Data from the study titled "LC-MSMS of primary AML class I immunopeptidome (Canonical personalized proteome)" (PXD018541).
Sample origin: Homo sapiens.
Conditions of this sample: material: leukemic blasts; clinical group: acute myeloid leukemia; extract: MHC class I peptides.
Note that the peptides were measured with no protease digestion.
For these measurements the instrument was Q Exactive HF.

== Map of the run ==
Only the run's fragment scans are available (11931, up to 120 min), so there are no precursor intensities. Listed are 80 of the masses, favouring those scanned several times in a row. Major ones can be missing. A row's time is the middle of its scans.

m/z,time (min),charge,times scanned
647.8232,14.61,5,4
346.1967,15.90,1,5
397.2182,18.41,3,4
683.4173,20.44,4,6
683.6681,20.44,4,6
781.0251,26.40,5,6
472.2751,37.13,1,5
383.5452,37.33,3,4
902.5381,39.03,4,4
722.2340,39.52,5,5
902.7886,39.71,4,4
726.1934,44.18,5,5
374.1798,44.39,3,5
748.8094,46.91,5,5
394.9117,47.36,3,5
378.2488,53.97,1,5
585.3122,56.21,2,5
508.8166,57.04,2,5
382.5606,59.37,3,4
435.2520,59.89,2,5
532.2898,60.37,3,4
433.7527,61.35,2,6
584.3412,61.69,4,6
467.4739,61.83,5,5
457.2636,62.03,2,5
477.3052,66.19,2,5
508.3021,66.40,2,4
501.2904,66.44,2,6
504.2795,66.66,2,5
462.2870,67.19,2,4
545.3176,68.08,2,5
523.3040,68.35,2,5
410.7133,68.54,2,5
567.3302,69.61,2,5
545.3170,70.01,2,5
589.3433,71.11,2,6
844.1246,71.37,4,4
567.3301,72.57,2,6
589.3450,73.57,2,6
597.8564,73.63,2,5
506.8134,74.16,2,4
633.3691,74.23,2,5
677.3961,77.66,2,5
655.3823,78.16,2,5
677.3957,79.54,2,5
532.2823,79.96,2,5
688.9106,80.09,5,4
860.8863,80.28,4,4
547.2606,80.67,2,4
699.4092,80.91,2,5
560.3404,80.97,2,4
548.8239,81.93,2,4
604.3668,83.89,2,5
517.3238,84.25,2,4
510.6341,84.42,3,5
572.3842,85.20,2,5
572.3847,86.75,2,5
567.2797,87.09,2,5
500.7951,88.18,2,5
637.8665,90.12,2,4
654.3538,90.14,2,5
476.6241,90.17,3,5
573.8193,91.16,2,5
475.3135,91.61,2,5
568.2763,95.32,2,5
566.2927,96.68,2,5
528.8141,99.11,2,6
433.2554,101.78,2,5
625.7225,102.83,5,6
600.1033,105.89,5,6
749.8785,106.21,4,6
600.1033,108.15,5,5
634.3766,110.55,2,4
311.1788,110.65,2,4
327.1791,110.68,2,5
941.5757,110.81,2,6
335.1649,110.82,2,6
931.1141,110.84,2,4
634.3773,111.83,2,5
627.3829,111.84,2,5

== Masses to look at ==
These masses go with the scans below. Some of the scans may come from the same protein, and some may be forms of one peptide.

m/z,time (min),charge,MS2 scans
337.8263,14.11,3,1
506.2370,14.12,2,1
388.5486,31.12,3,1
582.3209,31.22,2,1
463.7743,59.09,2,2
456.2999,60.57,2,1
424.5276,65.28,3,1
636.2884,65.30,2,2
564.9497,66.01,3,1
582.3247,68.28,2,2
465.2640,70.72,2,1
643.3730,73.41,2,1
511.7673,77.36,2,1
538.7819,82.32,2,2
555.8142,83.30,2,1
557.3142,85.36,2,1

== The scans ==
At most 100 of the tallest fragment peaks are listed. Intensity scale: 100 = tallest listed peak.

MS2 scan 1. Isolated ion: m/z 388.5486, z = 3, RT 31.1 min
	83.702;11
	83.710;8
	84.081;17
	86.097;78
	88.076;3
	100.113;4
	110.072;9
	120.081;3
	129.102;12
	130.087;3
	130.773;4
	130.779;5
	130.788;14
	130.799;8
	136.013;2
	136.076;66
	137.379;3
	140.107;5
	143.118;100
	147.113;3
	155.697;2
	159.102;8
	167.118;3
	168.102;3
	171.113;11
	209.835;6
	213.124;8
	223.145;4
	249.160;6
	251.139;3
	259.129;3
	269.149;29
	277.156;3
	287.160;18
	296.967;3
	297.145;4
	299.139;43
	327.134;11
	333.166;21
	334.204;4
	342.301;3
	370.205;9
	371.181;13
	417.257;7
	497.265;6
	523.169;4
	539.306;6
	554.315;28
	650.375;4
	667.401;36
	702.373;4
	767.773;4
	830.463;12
Rank 1: GLYYIHRNK [very strong]
Protein: Cyclin-dependent kinase 9 (CDK9, P50750)
Peak labels: 84.081 is imm(K-NH3), 86.097 is imm(L/I), 110.072 is imm(H), 129.102 is y_1-H2O, 130.087 is y_1-NH3, 136.076 is imm(Y), 143.118 is a_2, 147.113 is y_1, 171.113 is b_2, 249.160 is internal-LY-CO, 269.149 is y_4-NH3^2+, 277.156 is internal-LY, 299.139 is internal-YY-CO, 327.134 is internal-YY, 334.204 is y_5^2+, 417.257 is y_3, 497.265 is y_7^2+, 554.315 is y_4, 650.375 is y_5-NH3, 667.401 is y_5, 830.463 is y_6

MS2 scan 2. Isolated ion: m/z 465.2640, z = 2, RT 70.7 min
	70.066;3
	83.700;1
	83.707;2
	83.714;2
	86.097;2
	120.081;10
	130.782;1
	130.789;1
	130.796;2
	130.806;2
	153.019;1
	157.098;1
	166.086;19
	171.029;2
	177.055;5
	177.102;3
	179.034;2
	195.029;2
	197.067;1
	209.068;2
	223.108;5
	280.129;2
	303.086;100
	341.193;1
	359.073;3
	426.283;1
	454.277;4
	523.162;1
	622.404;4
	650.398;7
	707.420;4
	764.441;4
Rank 1: SPRLPVGGF [very strong]
Protein: E3 ubiquitin-protein ligase TRIP12 (TRIP12, Q14669)
Peak labels: 70.066 is imm(P), 86.097 is imm(L/I), 120.081 is imm(F), 157.098 is a_2, 166.086 is y_1, 223.108 is y_2, 280.129 is y_3, 341.193 is b_3, 426.283 is a_4, 454.277 is b_4, 622.404 is a_6, 650.398 is b_6, 707.420 is b_7, 764.441 is b_8

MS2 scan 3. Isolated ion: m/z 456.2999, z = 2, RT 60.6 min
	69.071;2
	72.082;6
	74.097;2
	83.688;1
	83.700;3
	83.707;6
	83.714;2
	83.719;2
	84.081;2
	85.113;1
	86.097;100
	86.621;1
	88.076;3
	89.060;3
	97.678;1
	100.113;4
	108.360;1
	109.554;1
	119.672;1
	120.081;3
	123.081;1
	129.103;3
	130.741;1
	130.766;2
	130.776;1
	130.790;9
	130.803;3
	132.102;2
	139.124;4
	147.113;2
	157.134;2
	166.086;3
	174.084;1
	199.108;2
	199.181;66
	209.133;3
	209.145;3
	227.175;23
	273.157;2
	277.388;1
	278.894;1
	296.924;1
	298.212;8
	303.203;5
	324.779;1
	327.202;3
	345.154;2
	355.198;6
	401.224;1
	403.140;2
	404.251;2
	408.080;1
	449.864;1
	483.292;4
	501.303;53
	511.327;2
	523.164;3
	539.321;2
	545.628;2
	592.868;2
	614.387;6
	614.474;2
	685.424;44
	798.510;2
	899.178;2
Rank 1: IIAIPTGVK [very strong]
Protein: Cytochrome c oxidase subunit 1 (MT-CO1, P00395)
Peak labels: 72.082 is imm(V), 84.081 is imm(K-NH3), 86.097 is imm(L/I), 129.103 is y_1-H2O, 147.113 is y_1, 199.108 is internal-PT, 199.181 is a_2, 227.175 is b_2, 298.212 is b_3, 303.203 is y_3, 355.198 is internal-PTGV, 404.251 is y_4, 483.292 is y_5-H2O, 501.303 is y_5, 614.387 is y_6, 685.424 is y_7, 798.510 is y_8

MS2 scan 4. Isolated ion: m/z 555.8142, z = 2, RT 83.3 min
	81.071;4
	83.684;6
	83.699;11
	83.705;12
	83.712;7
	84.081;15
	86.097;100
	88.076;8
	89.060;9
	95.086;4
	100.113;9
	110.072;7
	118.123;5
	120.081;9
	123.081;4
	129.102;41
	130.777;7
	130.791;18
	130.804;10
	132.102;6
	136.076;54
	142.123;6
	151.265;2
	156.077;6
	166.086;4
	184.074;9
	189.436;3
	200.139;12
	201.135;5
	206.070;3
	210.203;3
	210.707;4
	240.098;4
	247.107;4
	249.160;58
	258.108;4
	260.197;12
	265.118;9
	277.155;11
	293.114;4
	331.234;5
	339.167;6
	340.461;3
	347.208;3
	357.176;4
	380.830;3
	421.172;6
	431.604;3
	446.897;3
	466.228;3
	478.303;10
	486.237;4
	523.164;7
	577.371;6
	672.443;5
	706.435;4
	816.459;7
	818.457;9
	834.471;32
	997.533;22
Rank 1: IYEQVFAKL [very strong]
Protein: Nuclear exosome regulator NRDE2 (NRDE2, Q9H7Z3)
Peak labels: 84.081 is imm(K-NH3), 86.097 is imm(L/I), 120.081 is imm(F), 132.102 is y_1, 136.076 is imm(Y), 200.139 is internal-AK, 240.098 is internal-EQ-H2O, 249.160 is a_2, 258.108 is internal-EQ, 260.197 is y_2, 265.118 is internal-YE-CO, 277.155 is b_2, 293.114 is internal-YE, 331.234 is y_3, 339.167 is internal-EQV-H2O, 347.208 is internal-FAK, 357.176 is internal-EQV, 421.172 is internal-YEQ, 478.303 is y_4, 577.371 is y_5, 816.459 is y_7-H2O, 834.471 is y_7, 997.533 is y_8

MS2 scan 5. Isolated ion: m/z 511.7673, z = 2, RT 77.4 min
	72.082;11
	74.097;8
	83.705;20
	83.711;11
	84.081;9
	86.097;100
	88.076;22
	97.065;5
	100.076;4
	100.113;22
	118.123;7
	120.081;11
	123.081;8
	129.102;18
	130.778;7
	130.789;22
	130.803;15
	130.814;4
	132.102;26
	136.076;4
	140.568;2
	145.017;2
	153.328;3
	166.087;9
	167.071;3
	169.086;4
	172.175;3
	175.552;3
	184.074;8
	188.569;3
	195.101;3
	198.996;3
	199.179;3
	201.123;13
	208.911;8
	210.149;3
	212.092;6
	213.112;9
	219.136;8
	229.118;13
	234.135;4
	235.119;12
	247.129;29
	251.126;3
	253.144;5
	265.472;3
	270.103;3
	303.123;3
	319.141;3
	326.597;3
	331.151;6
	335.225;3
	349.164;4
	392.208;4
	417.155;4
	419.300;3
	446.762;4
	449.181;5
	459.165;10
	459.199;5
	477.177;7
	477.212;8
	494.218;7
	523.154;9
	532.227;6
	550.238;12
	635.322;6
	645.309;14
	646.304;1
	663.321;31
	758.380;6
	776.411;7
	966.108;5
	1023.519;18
Rank 1: HPNSNLLDL [very strong]
Protein: AP-2 complex subunit beta (AP2B1, P63010)
Peak labels: 86.097 is imm(L/I), 132.102 is y_1, 229.118 is y_2-H2O, 235.119 is b_2, 247.129 is y_2, 331.151 is b_3-H2O, 349.164 is b_3, 532.227 is b_5-H2O, 550.238 is b_5, 645.309 is b_6-H2O, 646.304 is b_6-NH3, 663.321 is b_6, 776.411 is b_7

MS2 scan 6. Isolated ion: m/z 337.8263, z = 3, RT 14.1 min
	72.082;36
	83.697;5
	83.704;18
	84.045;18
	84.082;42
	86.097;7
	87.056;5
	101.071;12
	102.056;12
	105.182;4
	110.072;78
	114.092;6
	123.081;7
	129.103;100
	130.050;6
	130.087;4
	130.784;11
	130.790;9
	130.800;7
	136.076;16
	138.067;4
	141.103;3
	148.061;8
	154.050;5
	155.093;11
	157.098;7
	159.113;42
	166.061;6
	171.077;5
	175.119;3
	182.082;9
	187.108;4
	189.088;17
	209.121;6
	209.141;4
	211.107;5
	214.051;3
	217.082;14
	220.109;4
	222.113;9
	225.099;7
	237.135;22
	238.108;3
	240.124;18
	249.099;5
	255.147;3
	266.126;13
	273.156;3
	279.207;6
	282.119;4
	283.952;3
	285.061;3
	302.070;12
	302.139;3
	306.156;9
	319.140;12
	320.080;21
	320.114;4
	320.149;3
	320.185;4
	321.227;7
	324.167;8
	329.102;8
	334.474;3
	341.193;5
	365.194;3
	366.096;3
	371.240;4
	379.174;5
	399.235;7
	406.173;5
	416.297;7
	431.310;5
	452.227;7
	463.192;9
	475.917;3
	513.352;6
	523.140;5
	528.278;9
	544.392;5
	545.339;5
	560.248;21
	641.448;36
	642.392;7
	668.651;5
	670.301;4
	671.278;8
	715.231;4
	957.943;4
Rank 1: SVHQPGSHY [very strong]
Protein: Cysteine-rich PDZ-binding protein (CRIPT, Q9P021)
Peak labels: 72.082 is imm(V), 84.045 is imm(Q-NH3), 101.071 is imm(Q), 110.072 is imm(H), 136.076 is imm(Y), 159.113 is a_2, 182.082 is y_1, 187.108 is b_2, 282.119 is internal-GSH, 306.156 is b_3-H2O, 319.140 is y_2, 324.167 is b_3, 365.194 is internal-VHQ, 379.174 is internal-PGSH, 406.173 is y_3, 452.227 is b_4, 463.192 is y_4, 560.248 is y_5, 670.301 is y_6-H2O, 671.278 is y_6-NH3

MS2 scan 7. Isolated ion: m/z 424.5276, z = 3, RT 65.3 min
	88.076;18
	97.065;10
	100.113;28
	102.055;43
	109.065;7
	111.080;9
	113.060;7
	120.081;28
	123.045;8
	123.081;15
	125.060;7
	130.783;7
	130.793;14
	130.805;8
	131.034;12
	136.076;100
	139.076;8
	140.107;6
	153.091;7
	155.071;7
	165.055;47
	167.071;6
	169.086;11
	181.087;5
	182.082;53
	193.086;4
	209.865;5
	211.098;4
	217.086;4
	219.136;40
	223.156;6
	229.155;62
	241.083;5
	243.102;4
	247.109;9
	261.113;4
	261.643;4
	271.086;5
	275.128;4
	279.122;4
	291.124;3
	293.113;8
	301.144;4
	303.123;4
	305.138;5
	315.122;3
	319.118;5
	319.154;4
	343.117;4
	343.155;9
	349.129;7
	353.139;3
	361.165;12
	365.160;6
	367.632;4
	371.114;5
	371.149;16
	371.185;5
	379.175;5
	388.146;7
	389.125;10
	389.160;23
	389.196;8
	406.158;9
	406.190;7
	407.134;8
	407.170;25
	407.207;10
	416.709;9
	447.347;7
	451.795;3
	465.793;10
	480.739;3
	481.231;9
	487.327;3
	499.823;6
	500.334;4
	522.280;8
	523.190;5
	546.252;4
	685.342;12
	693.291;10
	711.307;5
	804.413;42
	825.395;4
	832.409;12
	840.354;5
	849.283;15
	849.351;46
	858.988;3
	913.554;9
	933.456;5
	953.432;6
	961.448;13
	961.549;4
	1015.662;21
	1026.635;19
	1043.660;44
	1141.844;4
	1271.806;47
Rank 1: HLRDYFEEY [very strong]
Protein: Heterogeneous nuclear ribonucleoproteins A2/B1 (HNRNPA2B1, P22626)
Peak labels: 102.055 is imm(E), 120.081 is imm(F), 136.076 is imm(Y), 182.082 is y_1, 223.156 is a_2, 261.643 is b_4^2+, 293.113 is y_2-H2O, 416.709 is b_6^2+, 481.231 is b_7^2+, 522.280 is b_4, 685.342 is b_5, 804.413 is a_6, 832.409 is b_6, 933.456 is a_7, 961.448 is b_7

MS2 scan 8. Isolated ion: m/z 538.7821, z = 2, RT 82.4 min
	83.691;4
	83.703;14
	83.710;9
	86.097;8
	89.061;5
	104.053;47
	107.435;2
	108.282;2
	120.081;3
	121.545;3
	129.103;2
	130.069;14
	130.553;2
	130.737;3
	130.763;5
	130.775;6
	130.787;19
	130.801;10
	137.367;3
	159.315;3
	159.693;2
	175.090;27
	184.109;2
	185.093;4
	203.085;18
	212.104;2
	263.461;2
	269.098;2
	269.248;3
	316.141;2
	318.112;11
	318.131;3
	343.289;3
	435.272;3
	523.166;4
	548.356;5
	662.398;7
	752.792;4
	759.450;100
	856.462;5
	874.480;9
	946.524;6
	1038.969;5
Rank 1: MADPNIRFL [very strong]
Protein: Stimulator of interferon genes protein (STING1, Q86WV6)
Peak labels: 86.097 is imm(L/I), 104.053 is imm(M), 120.081 is imm(F), 175.090 is a_2, 184.109 is internal-PN-CO, 203.085 is b_2, 212.104 is internal-PN, 318.112 is b_3, 435.272 is y_3, 548.356 is y_4, 662.398 is y_5, 759.450 is y_6, 856.462 is y_7-H2O, 874.480 is y_7

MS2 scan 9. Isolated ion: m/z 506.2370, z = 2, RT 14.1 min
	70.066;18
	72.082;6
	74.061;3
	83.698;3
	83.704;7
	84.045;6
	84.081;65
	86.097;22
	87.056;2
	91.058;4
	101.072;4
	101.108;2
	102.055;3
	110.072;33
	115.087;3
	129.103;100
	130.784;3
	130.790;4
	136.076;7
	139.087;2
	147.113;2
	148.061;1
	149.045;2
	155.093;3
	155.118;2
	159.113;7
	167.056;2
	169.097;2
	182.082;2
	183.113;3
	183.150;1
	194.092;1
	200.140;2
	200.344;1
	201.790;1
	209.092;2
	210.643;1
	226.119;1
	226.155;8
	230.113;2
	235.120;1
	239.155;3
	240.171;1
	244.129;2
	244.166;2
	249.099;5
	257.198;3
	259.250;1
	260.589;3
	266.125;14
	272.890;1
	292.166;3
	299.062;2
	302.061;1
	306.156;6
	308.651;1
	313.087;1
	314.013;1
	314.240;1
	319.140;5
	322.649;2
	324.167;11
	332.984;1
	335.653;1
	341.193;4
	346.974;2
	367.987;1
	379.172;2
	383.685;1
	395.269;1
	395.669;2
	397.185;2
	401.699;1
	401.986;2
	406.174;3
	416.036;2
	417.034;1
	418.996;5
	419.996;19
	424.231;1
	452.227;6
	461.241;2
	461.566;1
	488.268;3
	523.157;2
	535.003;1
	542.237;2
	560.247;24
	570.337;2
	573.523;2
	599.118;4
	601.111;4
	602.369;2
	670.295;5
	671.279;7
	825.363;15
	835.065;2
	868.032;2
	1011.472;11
Same neutral mass as scan 6, in a different charge state and at about the same time. Shared peaks include that scan's b_3, b_4, y_1, y_2, y_3 and y_5.
Rank 1: SVHQPGSHY [very strong]
Protein: Cysteine-rich PDZ-binding protein (CRIPT, Q9P021)
Peak labels: 70.066 is imm(P), 72.082 is imm(V), 84.045 is imm(Q-NH3), 101.072 is imm(Q), 110.072 is imm(H), 136.076 is imm(Y), 159.113 is a_2, 169.097 is b_2-H2O, 182.082 is y_1, 306.156 is b_3-H2O, 319.140 is y_2, 324.167 is b_3, 335.653 is y_6-H2O^2+, 379.172 is internal-PGSH, 406.174 is y_3, 424.231 is a_4, 452.227 is b_4, 542.237 is y_5-H2O, 560.247 is y_5, 670.295 is y_6-H2O, 671.279 is y_6-NH3, 825.363 is y_7, 1011.472 is p

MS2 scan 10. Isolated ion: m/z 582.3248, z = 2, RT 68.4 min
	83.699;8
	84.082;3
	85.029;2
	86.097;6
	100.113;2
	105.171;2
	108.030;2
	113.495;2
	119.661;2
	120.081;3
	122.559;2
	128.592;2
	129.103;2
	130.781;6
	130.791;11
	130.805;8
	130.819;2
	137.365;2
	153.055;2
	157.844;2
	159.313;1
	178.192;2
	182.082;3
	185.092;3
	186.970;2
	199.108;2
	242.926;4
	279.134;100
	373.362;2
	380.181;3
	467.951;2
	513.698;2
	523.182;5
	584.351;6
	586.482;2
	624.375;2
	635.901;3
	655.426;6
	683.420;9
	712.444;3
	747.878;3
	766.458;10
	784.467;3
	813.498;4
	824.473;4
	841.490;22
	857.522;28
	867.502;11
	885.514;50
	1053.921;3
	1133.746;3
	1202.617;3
Rank 1: RLNLSVTTPY [very strong]
Protein: DNA-directed RNA polymerase II subunit RPB1 (POLR2A, P24928)
Peak labels: 86.097 is imm(L/I), 182.082 is y_1, 199.108 is internal-TP, 279.134 is y_2, 380.181 is y_3, 584.351 is b_5, 655.426 is a_6, 683.420 is b_6, 766.458 is b_7-H2O, 784.467 is b_7, 857.522 is a_8, 867.502 is b_8-H2O, 885.514 is b_8

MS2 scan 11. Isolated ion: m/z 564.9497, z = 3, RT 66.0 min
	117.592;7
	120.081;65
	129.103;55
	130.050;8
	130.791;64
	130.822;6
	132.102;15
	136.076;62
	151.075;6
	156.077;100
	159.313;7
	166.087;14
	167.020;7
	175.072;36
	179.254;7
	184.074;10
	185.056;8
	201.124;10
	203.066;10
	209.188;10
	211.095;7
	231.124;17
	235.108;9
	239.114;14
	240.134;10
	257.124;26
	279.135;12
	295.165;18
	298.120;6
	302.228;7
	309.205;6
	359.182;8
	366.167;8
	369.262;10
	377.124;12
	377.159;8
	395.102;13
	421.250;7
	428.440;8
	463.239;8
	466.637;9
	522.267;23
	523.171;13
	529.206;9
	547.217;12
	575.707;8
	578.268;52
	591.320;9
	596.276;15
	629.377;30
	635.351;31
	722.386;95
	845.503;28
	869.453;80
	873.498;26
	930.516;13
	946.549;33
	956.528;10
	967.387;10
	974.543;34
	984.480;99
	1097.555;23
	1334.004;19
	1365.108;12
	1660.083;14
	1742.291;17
Rank 1: DSQKHIDFSLRSPY [very strong]
Protein: Small ribosomal subunit protein uS4 (RPS9, P46781)
Peak labels: 120.081 is imm(F), 136.076 is imm(Y), 175.072 is a_2, 185.056 is b_2-H2O, 201.124 is internal-SL, 203.066 is b_2, 235.108 is internal-FS, 279.135 is y_2, 366.167 is y_3, 522.267 is y_4, 578.268 is b_5-H2O, 596.276 is b_5, 635.351 is y_5, 722.386 is y_6, 869.453 is y_7, 984.480 is y_8, 1097.555 is y_9

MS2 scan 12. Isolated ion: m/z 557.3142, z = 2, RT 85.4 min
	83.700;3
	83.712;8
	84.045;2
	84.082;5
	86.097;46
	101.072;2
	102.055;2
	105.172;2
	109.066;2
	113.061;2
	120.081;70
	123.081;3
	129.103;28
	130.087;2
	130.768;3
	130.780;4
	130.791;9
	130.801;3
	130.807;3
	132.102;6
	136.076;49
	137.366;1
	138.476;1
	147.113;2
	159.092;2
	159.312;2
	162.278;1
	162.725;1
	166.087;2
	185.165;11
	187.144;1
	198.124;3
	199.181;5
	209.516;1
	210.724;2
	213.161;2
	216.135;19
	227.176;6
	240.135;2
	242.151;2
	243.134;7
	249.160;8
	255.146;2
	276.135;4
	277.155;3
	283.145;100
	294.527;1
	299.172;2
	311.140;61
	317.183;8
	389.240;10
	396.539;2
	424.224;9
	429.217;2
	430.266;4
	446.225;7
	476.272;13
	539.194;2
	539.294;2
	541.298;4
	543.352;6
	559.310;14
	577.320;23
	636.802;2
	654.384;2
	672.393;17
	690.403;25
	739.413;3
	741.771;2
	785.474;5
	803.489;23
Rank 1: FYILTSKEL [very strong]
Protein: Serine/threonine-protein kinase 17B (STK17B, O94768)
Peak labels: 84.045 is imm(E-H2O), 84.082 is imm(K-NH3), 86.097 is imm(L/I), 102.055 is imm(E), 120.081 is imm(F), 132.102 is y_1, 136.076 is imm(Y), 198.124 is internal-SK-H2O, 199.181 is internal-IL-CO, 216.135 is internal-SK, 227.176 is internal-IL, 243.134 is y_2-H2O, 249.160 is internal-YI-CO, 277.155 is internal-YI, 283.145 is a_2, 299.172 is internal-TSK-H2O, 311.140 is b_2, 317.183 is internal-TSK, 389.240 is y_3, 424.224 is b_3, 430.266 is internal-LTSK, 446.225 is internal-TSKE, 476.272 is y_4, 559.310 is y_5-H2O, 577.320 is y_5, 672.393 is y_6-H2O, 690.403 is y_6, 785.474 is y_7-H2O, 803.489 is y_7

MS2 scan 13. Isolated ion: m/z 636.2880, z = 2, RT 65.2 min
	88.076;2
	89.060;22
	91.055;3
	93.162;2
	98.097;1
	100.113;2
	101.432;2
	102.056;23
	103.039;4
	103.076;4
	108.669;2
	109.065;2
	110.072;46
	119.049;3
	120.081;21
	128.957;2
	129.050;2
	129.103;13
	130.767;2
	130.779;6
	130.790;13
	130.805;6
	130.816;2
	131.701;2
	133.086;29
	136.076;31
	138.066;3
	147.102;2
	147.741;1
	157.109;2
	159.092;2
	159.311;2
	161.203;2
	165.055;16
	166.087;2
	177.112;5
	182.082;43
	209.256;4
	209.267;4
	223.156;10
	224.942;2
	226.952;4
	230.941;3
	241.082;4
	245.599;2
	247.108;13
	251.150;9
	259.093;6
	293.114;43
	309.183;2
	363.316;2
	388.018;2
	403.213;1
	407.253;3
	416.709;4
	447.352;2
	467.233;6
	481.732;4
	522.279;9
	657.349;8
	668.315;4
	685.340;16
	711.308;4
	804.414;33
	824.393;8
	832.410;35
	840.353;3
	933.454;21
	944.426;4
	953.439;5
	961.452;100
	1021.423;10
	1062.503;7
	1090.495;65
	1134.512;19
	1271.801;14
The same neutral mass as scan 7, at another charge and at about the same time. Recurring here: scan 7's b_4, b_5, b_6, b_6^2+, b_7 and y_1.
Rank 1: HLRDYFEEY [very strong]
Protein: Heterogeneous nuclear ribonucleoproteins A2/B1 (HNRNPA2B1, P22626)
Peak labels: 102.056 is imm(E), 110.072 is imm(H), 120.081 is imm(F), 136.076 is imm(Y), 182.082 is y_1, 223.156 is a_2, 241.082 is internal-EE-H2O, 251.150 is b_2, 259.093 is internal-EE, 293.114 is y_2-H2O, 407.253 is b_3, 416.709 is b_6^2+, 522.279 is b_4, 657.349 is a_5, 668.315 is b_5-NH3, 685.340 is b_5, 804.414 is a_6, 832.410 is b_6, 933.454 is a_7, 944.426 is b_7-NH3, 961.452 is b_7, 1021.423 is y_7, 1062.503 is a_8, 1090.495 is b_8, 1134.512 is y_8

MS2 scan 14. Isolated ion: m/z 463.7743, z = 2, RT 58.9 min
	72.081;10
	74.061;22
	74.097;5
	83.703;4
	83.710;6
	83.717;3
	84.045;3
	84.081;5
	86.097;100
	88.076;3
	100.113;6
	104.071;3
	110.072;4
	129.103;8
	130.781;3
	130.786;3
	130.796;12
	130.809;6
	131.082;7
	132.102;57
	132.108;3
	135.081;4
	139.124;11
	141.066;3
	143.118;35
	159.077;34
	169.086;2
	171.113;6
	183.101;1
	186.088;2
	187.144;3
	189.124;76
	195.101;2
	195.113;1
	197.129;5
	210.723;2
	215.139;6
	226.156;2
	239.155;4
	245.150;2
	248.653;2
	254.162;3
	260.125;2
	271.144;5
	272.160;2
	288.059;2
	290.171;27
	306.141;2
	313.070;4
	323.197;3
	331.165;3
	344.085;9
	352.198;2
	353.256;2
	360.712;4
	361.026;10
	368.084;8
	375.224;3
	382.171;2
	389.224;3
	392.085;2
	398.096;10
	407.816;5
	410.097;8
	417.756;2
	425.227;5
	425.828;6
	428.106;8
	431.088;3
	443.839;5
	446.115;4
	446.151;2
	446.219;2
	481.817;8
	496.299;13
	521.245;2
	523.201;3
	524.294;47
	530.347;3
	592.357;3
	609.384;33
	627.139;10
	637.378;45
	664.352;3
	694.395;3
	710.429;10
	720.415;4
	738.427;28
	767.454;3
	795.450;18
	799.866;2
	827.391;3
Rank 1: RPNGVITGL [very strong]
Protein: UAP56-interacting factor (FYTTD1, Q96QD9)
Peak labels: 72.081 is imm(V), 74.061 is imm(T), 86.097 is imm(L/I), 131.082 is internal-TG-CO, 132.102 is y_1, 141.066 is internal-TG-H2O, 159.077 is internal-TG, 171.113 is y_2-H2O, 187.144 is internal-IT-CO, 189.124 is y_2, 197.129 is internal-IT-H2O, 215.139 is internal-IT, 254.162 is b_2, 272.160 is y_3-H2O, 290.171 is y_3, 360.712 is b_7-H2O^2+, 389.224 is b_8-H2O^2+, 425.227 is b_4, 496.299 is a_5, 524.294 is b_5, 609.384 is a_6, 637.378 is b_6, 710.429 is a_7, 720.415 is b_7-H2O, 738.427 is b_7, 767.454 is a_8, 795.450 is b_8

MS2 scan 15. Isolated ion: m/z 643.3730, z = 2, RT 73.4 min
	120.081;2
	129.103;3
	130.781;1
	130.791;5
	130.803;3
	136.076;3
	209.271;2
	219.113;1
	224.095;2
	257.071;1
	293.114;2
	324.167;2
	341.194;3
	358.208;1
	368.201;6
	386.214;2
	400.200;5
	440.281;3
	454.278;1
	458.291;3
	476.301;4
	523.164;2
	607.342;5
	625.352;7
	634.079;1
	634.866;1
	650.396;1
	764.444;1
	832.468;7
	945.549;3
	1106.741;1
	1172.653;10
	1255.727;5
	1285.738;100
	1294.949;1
Compared with scan 2, the neutral mass is about 356.22 Da heavier. Recurring here: that scan's b_3, b_4, b_6 and b_8.
Rank 1: SPRLPVGGFRSL [strong]
Protein: E3 ubiquitin-protein ligase TRIP12 (TRIP12, Q14669)
Peak labels: 120.081 is imm(F), 324.167 is b_3-NH3, 341.194 is b_3, 358.208 is y_3-NH3, 454.278 is b_4, 634.866 is p-NH3^2+, 650.396 is b_6, 764.444 is b_8, 832.468 is y_8, 945.549 is y_9, 1285.738 is p

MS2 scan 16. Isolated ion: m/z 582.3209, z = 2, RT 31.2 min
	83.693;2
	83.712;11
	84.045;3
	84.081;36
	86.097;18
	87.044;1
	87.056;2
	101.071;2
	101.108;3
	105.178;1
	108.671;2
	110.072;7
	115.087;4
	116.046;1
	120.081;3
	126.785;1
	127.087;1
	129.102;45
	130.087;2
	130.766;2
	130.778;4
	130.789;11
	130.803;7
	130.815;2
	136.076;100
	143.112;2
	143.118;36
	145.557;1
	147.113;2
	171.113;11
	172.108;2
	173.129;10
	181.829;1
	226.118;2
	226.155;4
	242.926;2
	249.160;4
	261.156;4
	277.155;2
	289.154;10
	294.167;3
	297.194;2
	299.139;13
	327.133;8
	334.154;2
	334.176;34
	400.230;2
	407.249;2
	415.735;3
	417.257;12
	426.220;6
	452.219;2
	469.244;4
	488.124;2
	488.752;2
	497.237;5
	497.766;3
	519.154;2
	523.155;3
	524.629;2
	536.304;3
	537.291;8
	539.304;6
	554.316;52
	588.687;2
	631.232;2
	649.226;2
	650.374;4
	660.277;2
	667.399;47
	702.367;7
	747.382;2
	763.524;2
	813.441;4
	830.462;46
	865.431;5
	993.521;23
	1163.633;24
The same neutral mass as scan 1, at another charge and at about the same time. The peaks in common include scan 1's b_2, y_1, y_3, y_4, y_5 and y_6.
Rank 1: GLYYIHRNK [very strong]
Protein: Cyclin-dependent kinase 9 (CDK9, P50750)
Peak labels: 84.081 is imm(K-NH3), 86.097 is imm(L/I), 87.056 is imm(N), 101.108 is imm(K), 110.072 is imm(H), 129.102 is y_1-H2O, 130.087 is y_1-NH3, 136.076 is imm(Y), 143.118 is a_2, 147.113 is y_1, 171.113 is b_2, 249.160 is internal-LY-CO, 261.156 is y_2, 277.155 is internal-LY, 294.167 is internal-HR, 299.139 is internal-YY-CO, 327.133 is internal-YY, 334.176 is b_3, 400.230 is y_3-NH3, 407.249 is internal-IHR, 415.735 is y_6^2+, 417.257 is y_3, 469.244 is a_4, 488.752 is y_7-NH3^2+, 497.237 is b_4, 536.304 is y_4-H2O, 537.291 is y_4-NH3, 554.316 is y_4, 650.374 is y_5-NH3, 667.399 is y_5, 747.382 is b_6, 813.441 is y_6-NH3, 830.462 is y_6, 993.521 is y_7, 1163.633 is p

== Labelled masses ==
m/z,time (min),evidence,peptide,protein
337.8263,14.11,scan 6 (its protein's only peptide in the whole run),SVHQPGSHY,CRIPT (rests on one peptide)
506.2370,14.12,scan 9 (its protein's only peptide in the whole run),SVHQPGSHY,CRIPT (rests on one peptide)
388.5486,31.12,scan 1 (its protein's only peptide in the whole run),GLYYIHRNK,CDK9 (rests on one peptide)
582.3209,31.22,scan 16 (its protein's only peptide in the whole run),GLYYIHRNK,CDK9 (rests on one peptide)
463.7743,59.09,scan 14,RPNGVITGL,FYTTD1
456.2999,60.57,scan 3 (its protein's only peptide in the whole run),IIAIPTGVK,MT-CO1 (rests on one peptide)
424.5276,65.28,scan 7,HLRDYFEEY,HNRNPA2B1
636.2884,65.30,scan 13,HLRDYFEEY,HNRNPA2B1
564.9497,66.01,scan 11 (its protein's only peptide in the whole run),DSQKHIDFSLRSPY,RPS9 (rests on one peptide)
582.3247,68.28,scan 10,RLNLSVTTPY,POLR2A
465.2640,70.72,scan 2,SPRLPVGGF,TRIP12
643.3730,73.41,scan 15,SPRLPVGGFRSL,TRIP12
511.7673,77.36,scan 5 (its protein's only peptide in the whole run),HPNSNLLDL,AP2B1 (rests on one peptide)
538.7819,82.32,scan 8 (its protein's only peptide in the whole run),MADPNIRFL,STING1 (rests on one peptide)
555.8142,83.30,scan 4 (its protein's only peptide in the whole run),IYEQVFAKL,NRDE2 (rests on one peptide)
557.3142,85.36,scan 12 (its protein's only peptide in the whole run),FYILTSKEL,STK17B (rests on one peptide)

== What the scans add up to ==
- Scans 2 and 15: 2 peptides of E3 ubiquitin-protein ligase TRIP12 (TRIP12, Q14669). These scans cover residues 1921-1932 of its 1992 residues.